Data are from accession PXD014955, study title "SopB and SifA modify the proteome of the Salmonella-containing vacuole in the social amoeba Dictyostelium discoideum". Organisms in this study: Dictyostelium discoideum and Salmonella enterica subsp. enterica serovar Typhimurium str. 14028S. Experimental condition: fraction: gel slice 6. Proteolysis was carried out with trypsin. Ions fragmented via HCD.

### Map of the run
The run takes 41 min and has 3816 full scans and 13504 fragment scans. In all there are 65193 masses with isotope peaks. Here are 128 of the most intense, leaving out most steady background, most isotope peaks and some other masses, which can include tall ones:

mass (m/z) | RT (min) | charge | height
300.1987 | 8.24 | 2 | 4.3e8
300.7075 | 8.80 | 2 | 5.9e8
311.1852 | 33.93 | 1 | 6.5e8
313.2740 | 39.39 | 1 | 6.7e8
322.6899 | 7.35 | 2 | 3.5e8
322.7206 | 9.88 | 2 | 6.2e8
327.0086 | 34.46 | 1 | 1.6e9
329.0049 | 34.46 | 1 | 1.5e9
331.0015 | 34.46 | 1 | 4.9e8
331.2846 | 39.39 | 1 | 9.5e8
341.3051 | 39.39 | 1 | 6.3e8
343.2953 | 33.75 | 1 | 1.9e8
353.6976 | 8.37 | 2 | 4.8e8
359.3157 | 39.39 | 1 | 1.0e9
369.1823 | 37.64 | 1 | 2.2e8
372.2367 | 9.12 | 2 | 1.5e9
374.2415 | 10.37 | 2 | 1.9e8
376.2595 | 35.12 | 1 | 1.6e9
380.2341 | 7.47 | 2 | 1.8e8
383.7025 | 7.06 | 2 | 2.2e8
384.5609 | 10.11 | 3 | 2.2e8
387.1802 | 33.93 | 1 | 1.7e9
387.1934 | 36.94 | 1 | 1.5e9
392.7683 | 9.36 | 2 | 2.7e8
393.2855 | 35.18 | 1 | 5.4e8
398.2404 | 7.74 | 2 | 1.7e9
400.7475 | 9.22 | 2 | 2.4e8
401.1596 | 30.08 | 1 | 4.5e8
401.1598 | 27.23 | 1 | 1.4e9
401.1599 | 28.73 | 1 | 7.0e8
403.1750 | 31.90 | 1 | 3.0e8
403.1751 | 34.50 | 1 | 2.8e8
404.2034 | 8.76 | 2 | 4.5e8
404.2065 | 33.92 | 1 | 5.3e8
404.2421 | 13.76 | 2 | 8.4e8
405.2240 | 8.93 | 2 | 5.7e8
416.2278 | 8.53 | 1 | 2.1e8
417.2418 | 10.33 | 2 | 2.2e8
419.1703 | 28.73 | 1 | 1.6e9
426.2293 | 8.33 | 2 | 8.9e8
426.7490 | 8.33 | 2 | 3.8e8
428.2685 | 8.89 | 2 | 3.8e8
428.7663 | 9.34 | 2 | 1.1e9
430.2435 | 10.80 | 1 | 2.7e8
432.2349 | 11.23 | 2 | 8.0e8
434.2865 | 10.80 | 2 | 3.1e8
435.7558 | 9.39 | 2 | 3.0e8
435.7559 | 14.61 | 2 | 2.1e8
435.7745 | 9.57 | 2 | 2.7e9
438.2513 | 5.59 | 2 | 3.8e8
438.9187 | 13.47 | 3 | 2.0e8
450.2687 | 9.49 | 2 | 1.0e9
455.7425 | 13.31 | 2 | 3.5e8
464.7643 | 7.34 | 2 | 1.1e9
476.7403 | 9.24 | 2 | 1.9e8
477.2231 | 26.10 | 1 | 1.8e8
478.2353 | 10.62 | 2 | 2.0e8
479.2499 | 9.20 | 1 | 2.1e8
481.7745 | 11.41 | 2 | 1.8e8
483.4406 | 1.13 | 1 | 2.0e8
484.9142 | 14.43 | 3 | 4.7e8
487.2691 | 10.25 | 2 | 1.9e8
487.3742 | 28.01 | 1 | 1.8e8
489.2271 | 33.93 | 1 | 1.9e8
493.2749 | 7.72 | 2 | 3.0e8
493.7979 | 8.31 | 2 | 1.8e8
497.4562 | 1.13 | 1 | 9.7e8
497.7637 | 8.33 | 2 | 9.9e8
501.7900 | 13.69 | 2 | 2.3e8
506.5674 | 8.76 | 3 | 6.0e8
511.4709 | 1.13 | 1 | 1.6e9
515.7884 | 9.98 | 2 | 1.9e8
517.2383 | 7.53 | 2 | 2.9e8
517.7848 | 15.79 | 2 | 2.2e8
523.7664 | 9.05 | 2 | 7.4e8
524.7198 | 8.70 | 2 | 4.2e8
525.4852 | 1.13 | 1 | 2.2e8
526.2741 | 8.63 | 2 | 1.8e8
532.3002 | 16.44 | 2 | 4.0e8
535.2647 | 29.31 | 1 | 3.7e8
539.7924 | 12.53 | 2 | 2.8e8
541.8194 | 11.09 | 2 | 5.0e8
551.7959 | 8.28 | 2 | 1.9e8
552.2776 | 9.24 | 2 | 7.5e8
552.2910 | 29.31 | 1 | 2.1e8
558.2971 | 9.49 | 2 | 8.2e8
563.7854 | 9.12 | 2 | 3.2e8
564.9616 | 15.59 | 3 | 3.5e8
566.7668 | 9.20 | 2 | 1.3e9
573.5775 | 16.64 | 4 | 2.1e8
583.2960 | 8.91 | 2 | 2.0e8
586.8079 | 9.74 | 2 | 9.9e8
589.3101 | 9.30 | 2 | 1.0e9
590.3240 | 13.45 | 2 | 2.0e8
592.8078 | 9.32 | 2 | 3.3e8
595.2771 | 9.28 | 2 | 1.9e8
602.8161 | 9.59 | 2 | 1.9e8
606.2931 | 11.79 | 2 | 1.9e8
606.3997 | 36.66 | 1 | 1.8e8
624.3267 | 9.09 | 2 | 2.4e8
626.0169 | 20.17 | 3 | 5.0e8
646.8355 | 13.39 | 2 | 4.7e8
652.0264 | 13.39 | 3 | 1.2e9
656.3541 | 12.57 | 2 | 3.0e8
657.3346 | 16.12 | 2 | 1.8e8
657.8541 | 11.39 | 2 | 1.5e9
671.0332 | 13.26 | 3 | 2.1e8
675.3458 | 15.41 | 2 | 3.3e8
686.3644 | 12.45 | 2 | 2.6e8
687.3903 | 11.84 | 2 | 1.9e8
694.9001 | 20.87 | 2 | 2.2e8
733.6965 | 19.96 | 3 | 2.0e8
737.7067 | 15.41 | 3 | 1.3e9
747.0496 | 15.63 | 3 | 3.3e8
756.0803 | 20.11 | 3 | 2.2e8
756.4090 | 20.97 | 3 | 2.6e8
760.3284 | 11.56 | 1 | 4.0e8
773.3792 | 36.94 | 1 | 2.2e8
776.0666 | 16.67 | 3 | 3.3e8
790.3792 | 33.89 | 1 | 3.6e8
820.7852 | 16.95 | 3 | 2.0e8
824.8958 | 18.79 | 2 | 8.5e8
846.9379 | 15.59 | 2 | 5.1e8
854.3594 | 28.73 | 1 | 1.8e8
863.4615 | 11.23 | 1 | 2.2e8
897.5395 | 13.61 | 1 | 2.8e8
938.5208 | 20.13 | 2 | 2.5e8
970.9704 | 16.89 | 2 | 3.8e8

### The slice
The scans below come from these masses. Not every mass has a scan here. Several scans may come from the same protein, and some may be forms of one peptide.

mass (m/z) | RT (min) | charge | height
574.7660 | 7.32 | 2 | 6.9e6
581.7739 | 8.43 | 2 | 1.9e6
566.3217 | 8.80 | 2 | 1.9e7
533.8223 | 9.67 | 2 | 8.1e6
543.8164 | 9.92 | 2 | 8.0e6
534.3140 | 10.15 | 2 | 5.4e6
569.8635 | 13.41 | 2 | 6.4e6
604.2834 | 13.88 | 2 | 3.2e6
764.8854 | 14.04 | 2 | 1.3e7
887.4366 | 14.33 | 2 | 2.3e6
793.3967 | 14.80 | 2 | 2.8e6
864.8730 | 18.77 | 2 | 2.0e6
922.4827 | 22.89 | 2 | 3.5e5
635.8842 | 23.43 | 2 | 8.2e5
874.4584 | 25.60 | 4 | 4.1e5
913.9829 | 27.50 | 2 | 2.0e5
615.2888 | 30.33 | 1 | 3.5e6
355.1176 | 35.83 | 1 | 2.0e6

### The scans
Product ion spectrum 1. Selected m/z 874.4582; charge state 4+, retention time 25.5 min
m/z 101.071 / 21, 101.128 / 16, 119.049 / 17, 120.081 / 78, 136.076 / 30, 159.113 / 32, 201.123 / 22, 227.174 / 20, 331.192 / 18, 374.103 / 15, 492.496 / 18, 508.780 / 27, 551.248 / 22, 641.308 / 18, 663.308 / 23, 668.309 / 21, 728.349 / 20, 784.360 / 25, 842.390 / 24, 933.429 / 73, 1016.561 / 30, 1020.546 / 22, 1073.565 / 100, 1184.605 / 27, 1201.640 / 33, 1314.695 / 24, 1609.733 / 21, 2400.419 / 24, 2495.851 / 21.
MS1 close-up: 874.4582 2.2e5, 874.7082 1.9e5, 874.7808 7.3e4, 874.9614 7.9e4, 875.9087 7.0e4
Annotated peaks: 101.071 (immonium Q), 159.113 (a2), 201.123 (internal LS), 227.174 (internal LL), 508.780 (y9++), 663.308 (b12++), 784.360 (b14++), 933.429 (b17-NH3++), 1016.561 (y9), 1073.565 (y10), 1184.605 (y11-NH3), 1201.640 (y11), 1314.695 (y12)
Call: SVNPTHDVSM[Oxidation]QLLEDLSLIAIQGPTTESILQK as its M+1 isotope - toss-up, 60%
Source protein: Aminomethyltransferase, mitochondrial (gcvT, Q54DD3), if the peptide is right

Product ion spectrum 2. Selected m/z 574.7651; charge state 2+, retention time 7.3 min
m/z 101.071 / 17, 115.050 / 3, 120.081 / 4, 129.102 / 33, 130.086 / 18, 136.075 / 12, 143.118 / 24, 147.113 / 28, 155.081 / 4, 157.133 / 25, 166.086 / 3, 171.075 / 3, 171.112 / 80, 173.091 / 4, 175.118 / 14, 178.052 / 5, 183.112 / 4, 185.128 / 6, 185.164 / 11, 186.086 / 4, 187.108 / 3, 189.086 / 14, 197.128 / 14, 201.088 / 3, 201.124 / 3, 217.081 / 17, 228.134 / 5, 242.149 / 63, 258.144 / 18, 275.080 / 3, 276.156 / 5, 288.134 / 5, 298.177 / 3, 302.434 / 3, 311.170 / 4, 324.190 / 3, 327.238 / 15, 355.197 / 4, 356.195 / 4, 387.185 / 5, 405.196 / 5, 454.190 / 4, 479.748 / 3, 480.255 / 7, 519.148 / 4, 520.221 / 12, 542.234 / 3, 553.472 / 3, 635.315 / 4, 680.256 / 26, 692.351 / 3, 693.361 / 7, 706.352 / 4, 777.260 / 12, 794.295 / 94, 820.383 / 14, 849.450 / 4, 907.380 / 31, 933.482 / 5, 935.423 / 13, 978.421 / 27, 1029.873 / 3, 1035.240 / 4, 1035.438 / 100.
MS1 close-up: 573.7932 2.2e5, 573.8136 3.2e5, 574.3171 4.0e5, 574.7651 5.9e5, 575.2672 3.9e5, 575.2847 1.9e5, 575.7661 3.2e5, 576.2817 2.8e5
Annotated peaks: 129.102 (y1-H2O), 130.086 (y1-NH3), 143.118 (a2), 147.113 (y1), 157.133 (internal AI-CO), 171.112 (b2), 185.128 (internal AI), 228.134 (internal IN), 242.149 (b3), 258.144 (y2-H2O), 275.080 (internal NC[Carbamidomethyl]), 276.156 (y2), 387.185 (y3-H2O), 405.196 (y3), 454.190 (y7++), 519.148 (internal NC[Carbamidomethyl]DE), 520.221 (y4), 680.256 (y5), 777.260 (y6-NH3), 794.295 (y6), 907.380 (y7), 978.421 (y8), 1035.438 (y9)
Call: IGAINC[Carbamidomethyl]DEEK - near certain, 99%
Source protein: Putative protein disulfide-isomerase DDB_G0275025 (DDB_G0275025, Q869Z0)

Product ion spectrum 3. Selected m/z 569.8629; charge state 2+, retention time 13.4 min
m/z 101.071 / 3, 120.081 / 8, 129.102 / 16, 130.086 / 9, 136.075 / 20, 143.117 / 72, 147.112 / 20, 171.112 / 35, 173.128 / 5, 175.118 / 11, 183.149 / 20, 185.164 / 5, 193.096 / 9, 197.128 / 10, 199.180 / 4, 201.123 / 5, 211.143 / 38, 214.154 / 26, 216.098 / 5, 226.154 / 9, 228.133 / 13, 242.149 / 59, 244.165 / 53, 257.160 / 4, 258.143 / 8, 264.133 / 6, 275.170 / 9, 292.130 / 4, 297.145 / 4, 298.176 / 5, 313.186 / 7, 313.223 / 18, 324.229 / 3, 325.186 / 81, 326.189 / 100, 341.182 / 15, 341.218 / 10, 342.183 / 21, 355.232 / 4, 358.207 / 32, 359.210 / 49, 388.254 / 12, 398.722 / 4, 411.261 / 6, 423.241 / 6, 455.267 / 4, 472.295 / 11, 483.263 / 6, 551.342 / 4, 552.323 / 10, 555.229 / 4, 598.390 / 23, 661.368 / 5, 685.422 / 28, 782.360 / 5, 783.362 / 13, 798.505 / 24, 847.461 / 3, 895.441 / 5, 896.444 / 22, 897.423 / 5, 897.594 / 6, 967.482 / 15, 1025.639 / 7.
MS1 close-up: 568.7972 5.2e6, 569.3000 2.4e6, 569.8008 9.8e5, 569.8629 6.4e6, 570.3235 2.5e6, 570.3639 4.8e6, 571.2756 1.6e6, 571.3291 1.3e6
Annotated peaks: 101.071 (immonium Q), 129.102 (y1-H2O), 130.086 (y1-NH3), 143.117 (a2), 147.112 (y1), 171.112 (b2), 214.154 (a3), 228.133 (internal GAV), 242.149 (b3), 257.160 (y2-H2O), 258.143 (y2-NH3), 275.170 (y2), 298.176 (internal ISP), 313.223 (a4), 324.229 (internal PII), 341.218 (b4), 355.232 (internal IIQ), 388.254 (y3), 411.261 (internal ISPI), 598.390 (y5), 685.422 (y6), 798.505 (y7), 1025.639 (y10)
Call: LGAVISPIIQK - near certain, 99%
Source protein: Esterase, SGNH hydrolase-type (DDB_G0287647, Q54K12)

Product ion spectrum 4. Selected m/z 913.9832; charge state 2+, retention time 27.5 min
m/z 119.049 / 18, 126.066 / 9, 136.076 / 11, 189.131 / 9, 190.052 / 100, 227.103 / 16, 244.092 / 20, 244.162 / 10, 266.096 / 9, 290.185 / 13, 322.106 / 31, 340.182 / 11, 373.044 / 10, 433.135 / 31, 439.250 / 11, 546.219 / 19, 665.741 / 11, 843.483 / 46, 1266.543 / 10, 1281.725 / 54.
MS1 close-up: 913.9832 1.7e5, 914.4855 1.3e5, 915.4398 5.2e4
Annotated peaks: 190.052 (b1), 244.092 (internal DQ), 244.162 (y2), 340.182 (internal LPE), 433.135 (b3), 439.250 (internal PELV), 546.219 (b4), 843.483 (y7), 1281.725 (y11)
Call: [Acetyl]-M[Oxidation]DQLPELVPFLLEPK - likely, 80%
Source protein: Protein HGH1 homolog (DDB_G0276861, Q76NW7), if the peptide is right

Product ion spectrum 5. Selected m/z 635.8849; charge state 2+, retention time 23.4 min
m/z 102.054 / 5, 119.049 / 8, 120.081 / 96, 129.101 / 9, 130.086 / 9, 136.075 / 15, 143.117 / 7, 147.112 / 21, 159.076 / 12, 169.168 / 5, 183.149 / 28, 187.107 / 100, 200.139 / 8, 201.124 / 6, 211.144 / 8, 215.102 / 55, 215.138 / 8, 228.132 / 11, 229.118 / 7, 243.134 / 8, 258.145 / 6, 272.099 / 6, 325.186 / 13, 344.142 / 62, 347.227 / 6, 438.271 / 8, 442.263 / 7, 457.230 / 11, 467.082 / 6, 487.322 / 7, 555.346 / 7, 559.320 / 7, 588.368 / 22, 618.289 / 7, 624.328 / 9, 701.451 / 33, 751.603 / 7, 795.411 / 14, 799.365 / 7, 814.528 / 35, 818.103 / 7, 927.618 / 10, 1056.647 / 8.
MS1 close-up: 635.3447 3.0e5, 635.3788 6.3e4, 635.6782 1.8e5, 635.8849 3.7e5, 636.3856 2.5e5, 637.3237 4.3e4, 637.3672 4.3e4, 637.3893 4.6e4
Annotated peaks: 102.054 (immonium E), 129.101 (y1-H2O), 130.086 (y1-NH3), 147.112 (y1), 187.107 (a2), 200.139 (internal NL-CO), 215.102 (b2), 215.138 (internal LT), 228.132 (internal NL), 229.118 (internal VE), 243.134 (internal EI), 344.142 (b3), 442.263 (internal LLTN), 457.230 (b4), 487.322 (y4), 588.368 (y5), 701.451 (y6), 814.528 (y7), 927.618 (y8), 1056.647 (y9)
Call: DVEILLTNLLK - near certain, 99%
Source protein: S5 DRBM domain-containing protein (DDB_G0293090, Q54CA5)

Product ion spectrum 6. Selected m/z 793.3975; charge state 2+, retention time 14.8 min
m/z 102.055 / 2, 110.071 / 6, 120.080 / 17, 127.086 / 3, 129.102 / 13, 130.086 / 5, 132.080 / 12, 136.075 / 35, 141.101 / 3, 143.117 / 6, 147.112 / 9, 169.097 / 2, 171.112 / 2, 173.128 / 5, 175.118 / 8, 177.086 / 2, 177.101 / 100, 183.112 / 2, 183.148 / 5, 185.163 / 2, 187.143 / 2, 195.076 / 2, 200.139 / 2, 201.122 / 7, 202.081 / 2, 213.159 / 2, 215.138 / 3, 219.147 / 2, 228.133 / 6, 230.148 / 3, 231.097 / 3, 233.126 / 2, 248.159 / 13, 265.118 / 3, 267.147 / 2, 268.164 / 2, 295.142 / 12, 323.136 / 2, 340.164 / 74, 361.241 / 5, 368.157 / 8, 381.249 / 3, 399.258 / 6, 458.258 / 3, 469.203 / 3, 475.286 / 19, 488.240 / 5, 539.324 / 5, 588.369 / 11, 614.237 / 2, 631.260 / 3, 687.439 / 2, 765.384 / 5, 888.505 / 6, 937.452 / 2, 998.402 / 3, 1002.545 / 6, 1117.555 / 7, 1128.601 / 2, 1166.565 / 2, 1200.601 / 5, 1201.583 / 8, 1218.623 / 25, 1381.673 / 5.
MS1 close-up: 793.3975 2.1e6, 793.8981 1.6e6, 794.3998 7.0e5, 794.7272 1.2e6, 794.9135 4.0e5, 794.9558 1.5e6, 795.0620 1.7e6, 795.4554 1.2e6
Annotated peaks: 120.080 (immonium F), 129.102 (y1-H2O), 130.086 (y1-NH3), 136.075 (immonium Y), 147.112 (y1), 177.101 (a2), 185.163 (internal VI-CO), 187.143 (internal LT-CO), 200.139 (internal IN-CO), 202.081 (internal NS), 213.159 (internal VI), 215.138 (internal LT), 228.133 (internal IN), 230.148 (y2-H2O), 248.159 (y2), 265.118 (internal YT), 340.164 (a3), 361.241 (y3), 368.157 (b3), 458.258 (y4-NH3), 469.203 (b4), 475.286 (y4), 588.369 (y5), 687.439 (y6), 888.505 (y8), 998.402 (b9), 1002.545 (y9), 1117.555 (y10), 1200.601 (y11-H2O), 1201.583 (y11-NH3), 1218.623 (y11), 1381.673 (y12)
Call: GFYTDNSNVINLTK - near certain, 99%
Source protein: Putative protein disulfide-isomerase DDB_G0275025 (DDB_G0275025, Q869Z0)

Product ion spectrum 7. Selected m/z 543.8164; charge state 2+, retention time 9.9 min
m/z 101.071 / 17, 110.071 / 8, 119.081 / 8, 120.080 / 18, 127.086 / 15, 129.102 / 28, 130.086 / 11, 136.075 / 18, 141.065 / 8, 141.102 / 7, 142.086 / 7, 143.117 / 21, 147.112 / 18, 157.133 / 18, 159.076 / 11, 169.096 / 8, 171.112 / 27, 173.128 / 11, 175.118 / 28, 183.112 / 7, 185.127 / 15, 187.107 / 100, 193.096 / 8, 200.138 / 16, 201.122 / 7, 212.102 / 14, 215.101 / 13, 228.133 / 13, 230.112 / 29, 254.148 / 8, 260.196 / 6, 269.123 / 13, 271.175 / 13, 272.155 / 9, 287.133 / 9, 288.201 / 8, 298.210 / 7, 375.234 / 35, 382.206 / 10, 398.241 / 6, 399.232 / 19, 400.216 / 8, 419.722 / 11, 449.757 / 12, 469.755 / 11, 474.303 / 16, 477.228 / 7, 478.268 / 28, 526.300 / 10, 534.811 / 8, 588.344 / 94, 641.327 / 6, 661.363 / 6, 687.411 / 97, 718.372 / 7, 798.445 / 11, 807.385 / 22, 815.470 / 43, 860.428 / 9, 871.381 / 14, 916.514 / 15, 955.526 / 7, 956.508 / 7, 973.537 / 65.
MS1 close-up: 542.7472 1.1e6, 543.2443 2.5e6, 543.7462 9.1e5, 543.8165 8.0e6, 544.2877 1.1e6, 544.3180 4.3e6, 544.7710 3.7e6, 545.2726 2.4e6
Annotated peaks: 101.071 (immonium Q), 141.065 (internal GT-H2O), 143.117 (a2), 159.076 (internal GT), 169.096 (internal VS-H2O), 171.112 (b2), 173.128 (internal SI-CO), 175.118 (y1), 183.112 (internal SI-H2O), 187.107 (internal VS), 200.138 (internal QV-CO), 201.122 (internal SI), 212.102 (internal TQ-H2O), 228.133 (internal QV), 230.112 (internal TQ), 254.148 (b3-H2O), 269.123 (internal GTQ-H2O), 271.175 (y2-NH3), 287.133 (internal GTQ), 288.201 (y2), 375.234 (y3), 382.206 (b4-H2O), 399.232 (y7-H2O++), 400.216 (b4), 449.757 (y8-H2O++), 474.303 (y4), 478.268 (y9-H2O++), 534.811 (parent-H2O++), 588.344 (y5), 687.411 (y6), 798.445 (y7-NH3), 815.470 (y7), 916.514 (y8), 955.526 (y9-H2O), 956.508 (y9-NH3), 973.537 (y9)
Call: IGTQVNVSIR - near certain, 99%
Source protein: Aminomethyltransferase, mitochondrial (gcvT, Q54DD3)

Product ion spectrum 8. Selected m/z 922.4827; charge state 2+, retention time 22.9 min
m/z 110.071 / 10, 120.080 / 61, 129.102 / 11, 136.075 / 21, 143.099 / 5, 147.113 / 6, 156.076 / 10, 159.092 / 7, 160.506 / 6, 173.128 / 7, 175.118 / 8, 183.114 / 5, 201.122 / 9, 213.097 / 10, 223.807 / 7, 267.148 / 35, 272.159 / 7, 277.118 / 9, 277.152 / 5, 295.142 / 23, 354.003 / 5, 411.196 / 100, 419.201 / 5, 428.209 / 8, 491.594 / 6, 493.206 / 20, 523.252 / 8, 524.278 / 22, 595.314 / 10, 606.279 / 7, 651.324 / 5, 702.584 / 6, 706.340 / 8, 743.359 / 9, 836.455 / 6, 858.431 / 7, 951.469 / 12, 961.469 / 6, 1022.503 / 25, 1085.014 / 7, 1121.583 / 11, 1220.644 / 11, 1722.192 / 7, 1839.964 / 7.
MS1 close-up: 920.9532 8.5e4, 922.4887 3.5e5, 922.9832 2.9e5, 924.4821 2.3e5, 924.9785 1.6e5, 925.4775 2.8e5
Annotated peaks: 110.071 (immonium H), 120.080 (immonium F), 156.076 (y1), 173.128 (internal SI-CO), 201.122 (internal SI), 213.097 (y2), 267.148 (a2), 277.118 (internal FE), 295.142 (b2), 411.196 (y4), 428.209 (internal ADLQ), 493.206 (b4-H2O), 524.278 (y5), 595.314 (y6), 606.279 (b5-H2O), 706.340 (y7-NH3), 836.455 (y8), 951.469 (y9), 1022.503 (y10), 1121.583 (b10), 1220.644 (y12)
Call: FFESIVVADLQALPTGH - near certain, 99%
Source protein: Aminomethyltransferase, mitochondrial (gcvT, Q54DD3)

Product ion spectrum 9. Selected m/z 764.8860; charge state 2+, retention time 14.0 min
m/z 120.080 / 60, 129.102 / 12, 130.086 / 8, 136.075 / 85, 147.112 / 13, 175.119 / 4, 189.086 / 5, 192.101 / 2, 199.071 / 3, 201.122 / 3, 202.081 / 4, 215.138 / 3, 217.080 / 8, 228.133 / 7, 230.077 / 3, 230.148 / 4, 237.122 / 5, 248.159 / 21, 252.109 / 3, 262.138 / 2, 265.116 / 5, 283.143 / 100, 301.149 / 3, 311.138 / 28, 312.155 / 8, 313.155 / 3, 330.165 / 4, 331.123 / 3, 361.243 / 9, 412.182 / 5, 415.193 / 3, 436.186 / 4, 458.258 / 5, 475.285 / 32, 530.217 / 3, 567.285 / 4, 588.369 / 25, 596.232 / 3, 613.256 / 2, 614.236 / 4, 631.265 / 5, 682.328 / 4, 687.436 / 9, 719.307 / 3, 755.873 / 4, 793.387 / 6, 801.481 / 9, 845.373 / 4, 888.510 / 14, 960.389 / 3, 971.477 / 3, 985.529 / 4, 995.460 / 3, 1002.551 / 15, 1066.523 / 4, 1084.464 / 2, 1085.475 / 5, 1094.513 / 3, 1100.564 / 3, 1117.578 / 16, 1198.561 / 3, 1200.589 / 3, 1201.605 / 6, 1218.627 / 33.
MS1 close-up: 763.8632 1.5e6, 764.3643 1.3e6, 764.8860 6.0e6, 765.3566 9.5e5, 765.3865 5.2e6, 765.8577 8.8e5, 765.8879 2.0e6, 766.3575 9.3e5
Compared with scan 6, this peptide measures about 57.02 Da lighter. The peaks in common include that scan's y3, y4, y5, y6, y8, y9, y10 and y11. Moved by the same mass: that scan's b3 to 311.138 (b2 here), b4 to 412.182 (b3 here).
Annotated peaks: 120.080 (immonium F), 129.102 (y1-H2O), 130.086 (y1-NH3), 136.075 (immonium Y), 147.112 (y1), 189.086 (internal TD-CO), 199.071 (internal TD-H2O), 202.081 (internal NS), 215.138 (internal LT), 217.080 (internal TD), 228.133 (internal IN), 230.077 (internal DN), 230.148 (y2-H2O), 237.122 (internal YT-CO), 248.159 (y2), 265.116 (internal YT), 283.143 (a2), 301.149 (internal SNV), 311.138 (b2), 331.123 (internal TDN), 361.243 (y3), 412.182 (b3), 415.193 (internal NSNV), 458.258 (y4-NH3), 475.285 (y4), 588.369 (y5), 687.436 (y6), 755.873 (parent-H2O++), 801.481 (y7), 888.510 (y8), 985.529 (y9-NH3), 1002.551 (y9), 1117.578 (y10), 1201.605 (y11-NH3), 1218.627 (y11)
Call: FYTDNSNVINLTK - near certain, 99%
Source protein: Putative protein disulfide-isomerase DDB_G0275025 (DDB_G0275025, Q869Z0)

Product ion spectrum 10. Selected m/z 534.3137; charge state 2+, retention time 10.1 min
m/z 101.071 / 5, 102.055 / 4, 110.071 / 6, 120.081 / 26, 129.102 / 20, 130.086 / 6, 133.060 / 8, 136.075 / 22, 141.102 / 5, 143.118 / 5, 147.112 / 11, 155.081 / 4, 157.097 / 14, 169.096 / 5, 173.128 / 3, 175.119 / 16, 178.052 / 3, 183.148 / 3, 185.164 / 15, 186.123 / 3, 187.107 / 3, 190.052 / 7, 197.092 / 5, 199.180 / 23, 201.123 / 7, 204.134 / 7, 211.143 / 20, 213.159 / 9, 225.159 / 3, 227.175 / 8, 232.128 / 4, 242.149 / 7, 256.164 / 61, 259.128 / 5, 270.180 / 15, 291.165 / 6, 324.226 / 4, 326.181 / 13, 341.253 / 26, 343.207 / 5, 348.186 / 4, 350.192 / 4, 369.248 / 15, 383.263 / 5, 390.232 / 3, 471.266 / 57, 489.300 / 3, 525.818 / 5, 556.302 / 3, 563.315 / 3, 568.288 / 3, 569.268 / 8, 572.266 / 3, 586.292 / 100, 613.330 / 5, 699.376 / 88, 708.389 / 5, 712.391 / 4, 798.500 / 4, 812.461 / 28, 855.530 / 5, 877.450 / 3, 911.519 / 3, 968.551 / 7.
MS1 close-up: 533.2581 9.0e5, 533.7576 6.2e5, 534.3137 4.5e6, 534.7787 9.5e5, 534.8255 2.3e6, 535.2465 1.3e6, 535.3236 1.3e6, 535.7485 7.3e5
Annotated peaks: 129.102 (a2), 141.102 (internal AP-CO), 157.097 (b2), 169.096 (internal AP), 175.119 (y1), 185.164 (internal VI-CO), 199.180 (internal II-CO), 213.159 (internal VI), 227.175 (internal II), 256.164 (b3), 270.180 (internal GVI), 326.181 (y3-NH3), 341.253 (a4), 343.207 (y3), 350.192 (y7++), 369.248 (b4), 383.263 (internal GVII), 471.266 (y5), 569.268 (y6-NH3), 586.292 (y6), 699.376 (y7), 708.389 (b8-NH3), 812.461 (y8), 911.519 (y9), 968.551 (y10)
Call: VGVIIN[Deamidated]GAPAR - near certain, 99%
Source protein: Aminomethyltransferase, mitochondrial (gcvT, Q54DD3)

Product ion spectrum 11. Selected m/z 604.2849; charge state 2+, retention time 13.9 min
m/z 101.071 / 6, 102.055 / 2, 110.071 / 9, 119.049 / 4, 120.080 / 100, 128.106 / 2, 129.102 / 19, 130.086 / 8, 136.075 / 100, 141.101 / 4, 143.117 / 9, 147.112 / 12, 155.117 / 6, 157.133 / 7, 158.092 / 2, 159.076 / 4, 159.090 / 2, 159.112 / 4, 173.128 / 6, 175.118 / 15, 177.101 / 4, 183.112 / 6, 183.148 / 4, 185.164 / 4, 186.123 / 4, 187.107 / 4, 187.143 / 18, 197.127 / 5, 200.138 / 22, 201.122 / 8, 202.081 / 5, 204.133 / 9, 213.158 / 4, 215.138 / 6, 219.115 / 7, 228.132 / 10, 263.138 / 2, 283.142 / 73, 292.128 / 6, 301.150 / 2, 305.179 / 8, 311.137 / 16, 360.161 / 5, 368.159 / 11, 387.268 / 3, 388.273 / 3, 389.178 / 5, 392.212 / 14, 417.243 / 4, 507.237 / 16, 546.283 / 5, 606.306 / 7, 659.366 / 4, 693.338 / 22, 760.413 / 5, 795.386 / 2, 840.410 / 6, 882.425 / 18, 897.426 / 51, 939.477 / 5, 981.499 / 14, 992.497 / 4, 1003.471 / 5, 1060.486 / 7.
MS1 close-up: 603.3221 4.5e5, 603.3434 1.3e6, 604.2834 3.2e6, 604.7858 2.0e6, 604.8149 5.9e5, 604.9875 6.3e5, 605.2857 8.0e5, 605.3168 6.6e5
Annotated peaks: 120.080 (immonium F), 129.102 (y1-H2O), 130.086 (y1-NH3), 136.075 (immonium Y), 147.112 (y1), 159.076 (internal TG), 186.123 (y2-H2O), 187.107 (y2-NH3), 204.133 (y2), 283.142 (a2), 292.128 (internal GFS), 305.179 (y3), 311.137 (b2), 368.159 (b3), 392.212 (y4), 507.237 (y5), 606.306 (y6), 693.338 (y7), 840.410 (y8), 897.426 (y9), 1060.486 (y10)
Call: FYGFSVDSTGK - near certain, 99%
Source protein: Esterase, SGNH hydrolase-type (DDB_G0287647, Q54K12)

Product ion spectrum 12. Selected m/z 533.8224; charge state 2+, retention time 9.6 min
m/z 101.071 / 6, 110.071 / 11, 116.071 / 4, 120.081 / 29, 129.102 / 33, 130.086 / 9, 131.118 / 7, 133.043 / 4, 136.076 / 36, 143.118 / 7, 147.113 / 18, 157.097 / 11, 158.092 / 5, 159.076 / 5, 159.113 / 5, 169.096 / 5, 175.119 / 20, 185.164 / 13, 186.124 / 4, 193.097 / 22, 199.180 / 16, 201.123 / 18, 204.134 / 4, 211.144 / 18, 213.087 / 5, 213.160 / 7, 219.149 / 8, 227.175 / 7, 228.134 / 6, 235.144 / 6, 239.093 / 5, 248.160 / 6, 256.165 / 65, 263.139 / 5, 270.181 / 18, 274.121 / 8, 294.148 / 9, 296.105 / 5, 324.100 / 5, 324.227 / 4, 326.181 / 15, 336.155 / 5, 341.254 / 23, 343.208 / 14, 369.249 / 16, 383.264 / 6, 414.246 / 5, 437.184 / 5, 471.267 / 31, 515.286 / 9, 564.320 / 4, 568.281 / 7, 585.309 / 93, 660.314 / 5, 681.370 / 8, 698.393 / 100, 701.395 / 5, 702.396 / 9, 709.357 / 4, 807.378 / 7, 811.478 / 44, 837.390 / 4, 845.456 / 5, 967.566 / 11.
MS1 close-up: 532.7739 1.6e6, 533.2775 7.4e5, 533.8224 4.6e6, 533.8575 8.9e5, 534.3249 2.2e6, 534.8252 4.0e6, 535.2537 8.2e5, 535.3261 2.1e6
Against scan 10, the neutral mass is about 0.98 Da lighter. Shared peaks include that scan's b2, b3, b4, y1, y3 and y5. Moved by the same mass: scan 10's y6 to 585.309, y7 to 698.393, y8 to 811.478, y10 to 967.566.
Annotated peaks: 129.102 (a2), 157.097 (b2), 158.092 (y1-NH3), 169.096 (internal AP), 175.119 (y1), 185.164 (internal VI-CO), 199.180 (internal II-CO), 213.160 (internal VI), 227.175 (internal II), 228.134 (internal IN), 256.165 (b3), 270.181 (internal GVI), 326.181 (y3-NH3), 341.254 (a4), 343.208 (y3), 369.249 (b4), 383.264 (internal GVII), 414.246 (y4), 471.267 (y5), 568.281 (y6-NH3), 585.309 (y6), 681.370 (y7-NH3), 698.393 (y7), 811.478 (y8), 967.566 (y10)
Call: VGVIINGAPAR - near certain, 99%
Source protein: Aminomethyltransferase, mitochondrial (gcvT, Q54DD3)

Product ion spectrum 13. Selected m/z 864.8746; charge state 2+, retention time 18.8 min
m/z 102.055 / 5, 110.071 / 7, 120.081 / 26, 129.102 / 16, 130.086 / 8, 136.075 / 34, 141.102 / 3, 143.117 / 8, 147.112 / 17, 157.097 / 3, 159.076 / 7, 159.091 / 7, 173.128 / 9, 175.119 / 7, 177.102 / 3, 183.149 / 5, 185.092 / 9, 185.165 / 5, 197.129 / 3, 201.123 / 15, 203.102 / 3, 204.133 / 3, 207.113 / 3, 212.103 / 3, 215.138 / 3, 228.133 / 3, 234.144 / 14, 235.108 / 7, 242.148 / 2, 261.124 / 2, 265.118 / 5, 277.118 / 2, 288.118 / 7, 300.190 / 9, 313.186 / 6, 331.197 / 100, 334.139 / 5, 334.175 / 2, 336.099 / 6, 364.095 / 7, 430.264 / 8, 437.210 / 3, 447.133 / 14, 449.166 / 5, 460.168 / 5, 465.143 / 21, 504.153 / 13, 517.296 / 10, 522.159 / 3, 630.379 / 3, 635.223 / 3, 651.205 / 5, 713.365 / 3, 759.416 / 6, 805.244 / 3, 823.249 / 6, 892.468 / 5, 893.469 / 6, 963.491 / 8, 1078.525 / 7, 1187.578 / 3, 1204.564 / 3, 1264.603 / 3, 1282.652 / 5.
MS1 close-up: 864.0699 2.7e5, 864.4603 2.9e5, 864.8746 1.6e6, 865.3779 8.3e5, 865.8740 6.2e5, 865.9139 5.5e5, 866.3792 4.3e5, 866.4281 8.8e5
Annotated peaks: 102.055 (immonium E), 120.081 (immonium F), 129.102 (y1-H2O), 130.086 (y1-NH3), 136.075 (immonium Y), 147.112 (y1), 157.097 (internal PS-CO), 159.076 (internal TG), 173.128 (internal IS-CO), 185.092 (internal PS), 197.129 (internal VP), 201.123 (internal IS), 234.144 (y2), 265.118 (internal YT), 277.118 (internal FE), 288.118 (internal TGE), 300.190 (internal ISV), 313.186 (y3-H2O), 331.197 (y3), 334.139 (internal GFE), 336.099 (a3), 364.095 (b3), 430.264 (y4), 447.133 (b4-H2O), 449.166 (internal EDGF), 465.143 (b4), 504.153 (b5-H2O), 517.296 (y5), 522.159 (b5), 630.379 (y6), 651.205 (b6), 759.416 (y7), 805.244 (b8-H2O), 823.249 (b8), 1078.525 (y10), 1264.603 (y12)
Call: C[Pyro-carbamidomethyl]GYTGEDGFEISVPSK - likely, 70%
Source protein: Aminomethyltransferase, mitochondrial (gcvT, Q54DD3), if the peptide is right

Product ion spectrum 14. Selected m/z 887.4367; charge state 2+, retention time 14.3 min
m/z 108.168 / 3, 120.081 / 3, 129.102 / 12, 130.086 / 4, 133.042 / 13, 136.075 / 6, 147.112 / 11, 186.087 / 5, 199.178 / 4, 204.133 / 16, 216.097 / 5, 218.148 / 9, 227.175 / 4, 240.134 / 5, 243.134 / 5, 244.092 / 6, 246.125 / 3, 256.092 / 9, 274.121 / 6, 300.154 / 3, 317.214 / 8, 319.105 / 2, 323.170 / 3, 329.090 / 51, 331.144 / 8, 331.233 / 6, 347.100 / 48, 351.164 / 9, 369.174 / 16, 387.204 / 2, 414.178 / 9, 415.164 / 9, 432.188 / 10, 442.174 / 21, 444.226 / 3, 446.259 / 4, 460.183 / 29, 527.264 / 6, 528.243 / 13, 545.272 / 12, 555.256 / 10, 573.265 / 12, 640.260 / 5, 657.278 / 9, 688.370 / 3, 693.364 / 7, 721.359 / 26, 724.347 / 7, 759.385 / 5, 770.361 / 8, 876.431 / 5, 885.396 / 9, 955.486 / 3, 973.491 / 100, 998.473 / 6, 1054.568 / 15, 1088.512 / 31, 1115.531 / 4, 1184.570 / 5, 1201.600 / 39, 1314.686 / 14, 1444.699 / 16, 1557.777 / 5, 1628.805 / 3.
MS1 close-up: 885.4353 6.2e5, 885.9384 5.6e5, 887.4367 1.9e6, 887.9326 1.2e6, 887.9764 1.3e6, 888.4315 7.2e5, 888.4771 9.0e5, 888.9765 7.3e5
Annotated peaks: 129.102 (y1-H2O), 130.086 (y1-NH3), 133.042 (immonium C(cam)), 147.112 (y1), 199.178 (internal LI-CO), 204.133 (y2), 216.097 (internal TN), 227.175 (internal LI), 243.134 (internal EI), 246.125 (internal C[Carbamidomethyl]L-CO), 274.121 (internal C[Carbamidomethyl]L), 300.154 (internal EIG), 317.214 (y3), 319.105 (a3), 329.090 (b3-H2O), 331.144 (internal GC[Carbamidomethyl]L), 347.100 (b3), 387.204 (internal C[Carbamidomethyl]LI), 432.188 (a4), 442.174 (b4-H2O), 444.226 (internal GC[Carbamidomethyl]LI), 446.259 (y4), 460.183 (b4), 545.272 (a5), 555.256 (b5-H2O), 573.265 (b5), 657.278 (internal PSTNQE), 876.431 (y8), 955.486 (y9-H2O), 973.491 (y9), 1088.512 (y10), 1184.570 (y11-NH3), 1201.600 (y11), 1314.686 (y12)
Call: EGC[Carbamidomethyl]LILDPSTNQEIGK - near certain, 99%
Source protein: Aminomethyltransferase, mitochondrial (gcvT, Q54DD3)

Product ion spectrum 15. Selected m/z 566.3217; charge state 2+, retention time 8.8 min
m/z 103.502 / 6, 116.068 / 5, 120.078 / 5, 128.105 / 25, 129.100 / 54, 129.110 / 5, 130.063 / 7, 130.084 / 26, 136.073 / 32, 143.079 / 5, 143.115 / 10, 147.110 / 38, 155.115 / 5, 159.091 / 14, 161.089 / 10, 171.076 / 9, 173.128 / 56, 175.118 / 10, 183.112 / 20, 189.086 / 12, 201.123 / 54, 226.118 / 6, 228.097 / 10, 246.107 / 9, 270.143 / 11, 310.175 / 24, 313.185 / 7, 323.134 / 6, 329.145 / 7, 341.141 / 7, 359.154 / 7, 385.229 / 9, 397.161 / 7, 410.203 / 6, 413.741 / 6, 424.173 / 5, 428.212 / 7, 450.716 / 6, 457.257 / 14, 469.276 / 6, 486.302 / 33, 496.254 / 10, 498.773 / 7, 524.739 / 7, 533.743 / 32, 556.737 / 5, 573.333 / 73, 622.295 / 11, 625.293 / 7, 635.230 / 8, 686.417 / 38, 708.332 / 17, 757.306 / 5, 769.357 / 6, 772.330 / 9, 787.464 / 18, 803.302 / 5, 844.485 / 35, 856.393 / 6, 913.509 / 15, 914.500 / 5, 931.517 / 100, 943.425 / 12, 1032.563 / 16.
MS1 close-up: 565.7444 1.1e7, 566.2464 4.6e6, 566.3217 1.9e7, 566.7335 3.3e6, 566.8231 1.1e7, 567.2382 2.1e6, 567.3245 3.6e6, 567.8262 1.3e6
Annotated peaks: 171.076 (internal TS-H2O), 173.128 (a2), 175.118 (y1), 183.112 (b2-H2O), 189.086 (internal TS), 201.123 (b2), 228.097 (internal TSG-H2O), 246.107 (internal TSG), 270.143 (b3-H2O), 385.229 (y7-H2O++), 413.741 (y8-H2O++), 428.212 (b5-H2O), 457.257 (y9-H2O++), 469.276 (y4-NH3), 486.302 (y4), 573.333 (y5), 686.417 (y6), 787.464 (y7), 844.485 (y8), 913.509 (y9-H2O), 931.517 (y9), 1032.563 (y10)
Call: VTSGTISPITR - near certain, 99%
Source protein: Aminomethyltransferase, mitochondrial (gcvT, Q54DD3)

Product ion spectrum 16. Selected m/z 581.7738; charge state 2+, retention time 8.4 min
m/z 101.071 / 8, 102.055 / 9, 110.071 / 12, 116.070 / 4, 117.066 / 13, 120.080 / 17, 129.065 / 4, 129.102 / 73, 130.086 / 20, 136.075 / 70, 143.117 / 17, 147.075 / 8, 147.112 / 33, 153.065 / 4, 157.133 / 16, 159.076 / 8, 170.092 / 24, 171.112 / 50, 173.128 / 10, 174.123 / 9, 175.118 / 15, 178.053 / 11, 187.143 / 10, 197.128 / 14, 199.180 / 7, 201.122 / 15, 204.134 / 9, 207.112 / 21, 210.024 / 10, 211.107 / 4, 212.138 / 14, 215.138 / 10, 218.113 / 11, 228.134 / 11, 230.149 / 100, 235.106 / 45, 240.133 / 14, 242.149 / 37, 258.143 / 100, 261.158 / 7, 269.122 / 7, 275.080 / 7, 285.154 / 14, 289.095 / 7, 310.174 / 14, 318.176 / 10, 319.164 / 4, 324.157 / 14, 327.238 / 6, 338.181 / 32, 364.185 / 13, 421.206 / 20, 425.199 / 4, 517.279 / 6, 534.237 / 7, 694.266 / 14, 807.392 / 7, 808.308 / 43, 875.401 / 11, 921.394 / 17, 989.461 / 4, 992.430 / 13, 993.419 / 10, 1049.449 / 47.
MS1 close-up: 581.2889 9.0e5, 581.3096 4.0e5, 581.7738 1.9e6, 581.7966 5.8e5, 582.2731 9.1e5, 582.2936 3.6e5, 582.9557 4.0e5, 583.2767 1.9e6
Relative to scan 2, the neutral mass is about 14.02 Da heavier. Shared peaks include that scan's b2, b3 and y1. Moved by the same mass: scan 2's y4 to 534.237, y5 to 694.266, y6 to 808.308, y7 to 921.394, y8 to 992.430.
Annotated peaks: 102.055 (immonium E), 129.102 (y1-H2O), 130.086 (y1-NH3), 143.117 (a2), 147.112 (y1), 171.112 (b2), 242.149 (b3), 258.143 (y2-H2O), 534.237 (y4), 694.266 (y5), 808.308 (y6), 921.394 (y7), 992.430 (y8), 1049.449 (y9)
Call: IGAINC[Carbamidomethyl]DE[Methyl]EK - likely, 80% or IGAINC[Carbamidomethyl]DEE[Methyl]K - long shot, 5%
Source protein: Putative protein disulfide-isomerase DDB_G0275025 (DDB_G0275025, Q869Z0)

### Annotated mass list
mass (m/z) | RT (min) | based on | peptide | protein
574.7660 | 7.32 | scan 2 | IGAINC[Carbamidomethyl]DEEK | DDB_G0275025
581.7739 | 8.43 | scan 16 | IGAINC[Carbamidomethyl]DE[Methyl]EK (site uncertain) | DDB_G0275025
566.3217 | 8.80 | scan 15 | VTSGTISPITR | gcvT
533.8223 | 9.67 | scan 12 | VGVIINGAPAR | gcvT
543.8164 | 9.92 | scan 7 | IGTQVNVSIR | gcvT
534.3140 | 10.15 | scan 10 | VGVIIN[Deamidated]GAPAR | gcvT
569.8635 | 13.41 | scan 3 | LGAVISPIIQK | Esterase, SGNH hydrolase-type (Q54K12)
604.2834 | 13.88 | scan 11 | FYGFSVDSTGK | Esterase, SGNH hydrolase-type (Q54K12)
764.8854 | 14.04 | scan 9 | FYTDNSNVINLTK | DDB_G0275025
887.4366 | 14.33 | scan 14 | EGC[Carbamidomethyl]LILDPSTNQEIGK | gcvT
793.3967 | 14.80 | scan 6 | GFYTDNSNVINLTK | DDB_G0275025
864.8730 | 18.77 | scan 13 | C[Pyro-carbamidomethyl]GYTGEDGFEISVPSK (uncertain) | gcvT, if the peptide is right
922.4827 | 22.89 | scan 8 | FFESIVVADLQALPTGH | gcvT
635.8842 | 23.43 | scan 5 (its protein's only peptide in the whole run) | DVEILLTNLLK | S5 DRBM domain-containing protein (Q54CA5) (rests on one peptide)
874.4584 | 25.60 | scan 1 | SVNPTHDVSM[Oxidation]QLLEDLSLIAIQGPTTESILQK as its M+1 isotope (uncertain) | gcvT, if the peptide is right
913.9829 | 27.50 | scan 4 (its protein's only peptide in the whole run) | [Acetyl]-M[Oxidation]DQLPELVPFLLEPK (uncertain) | DDB_G0276861, if the peptide is right (rests on one peptide)
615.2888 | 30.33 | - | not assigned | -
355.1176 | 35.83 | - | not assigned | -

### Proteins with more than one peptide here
- Scans 2, 6, 9 and 16: 3 peptides of Putative protein disulfide-isomerase DDB_G0275025 (DDB_G0275025, Q869Z0). These scans cover residues 21-34 and 80-89 of its 409 residues.
- Scans 3 and 11: 2 peptides of Esterase, SGNH hydrolase-type (DDB_G0287647, Q54K12). These scans cover residues 194-204 and 407-417 of its 421 residues.
- Scans 7, 8, 10, 12, 14 and 15: 5 peptides of Aminomethyltransferase, mitochondrial (gcvT, Q54DD3). These scans cover residues 88-104, 321-358 and 373-382 of its 403 residues. Scans 1 and 13 may belong here too.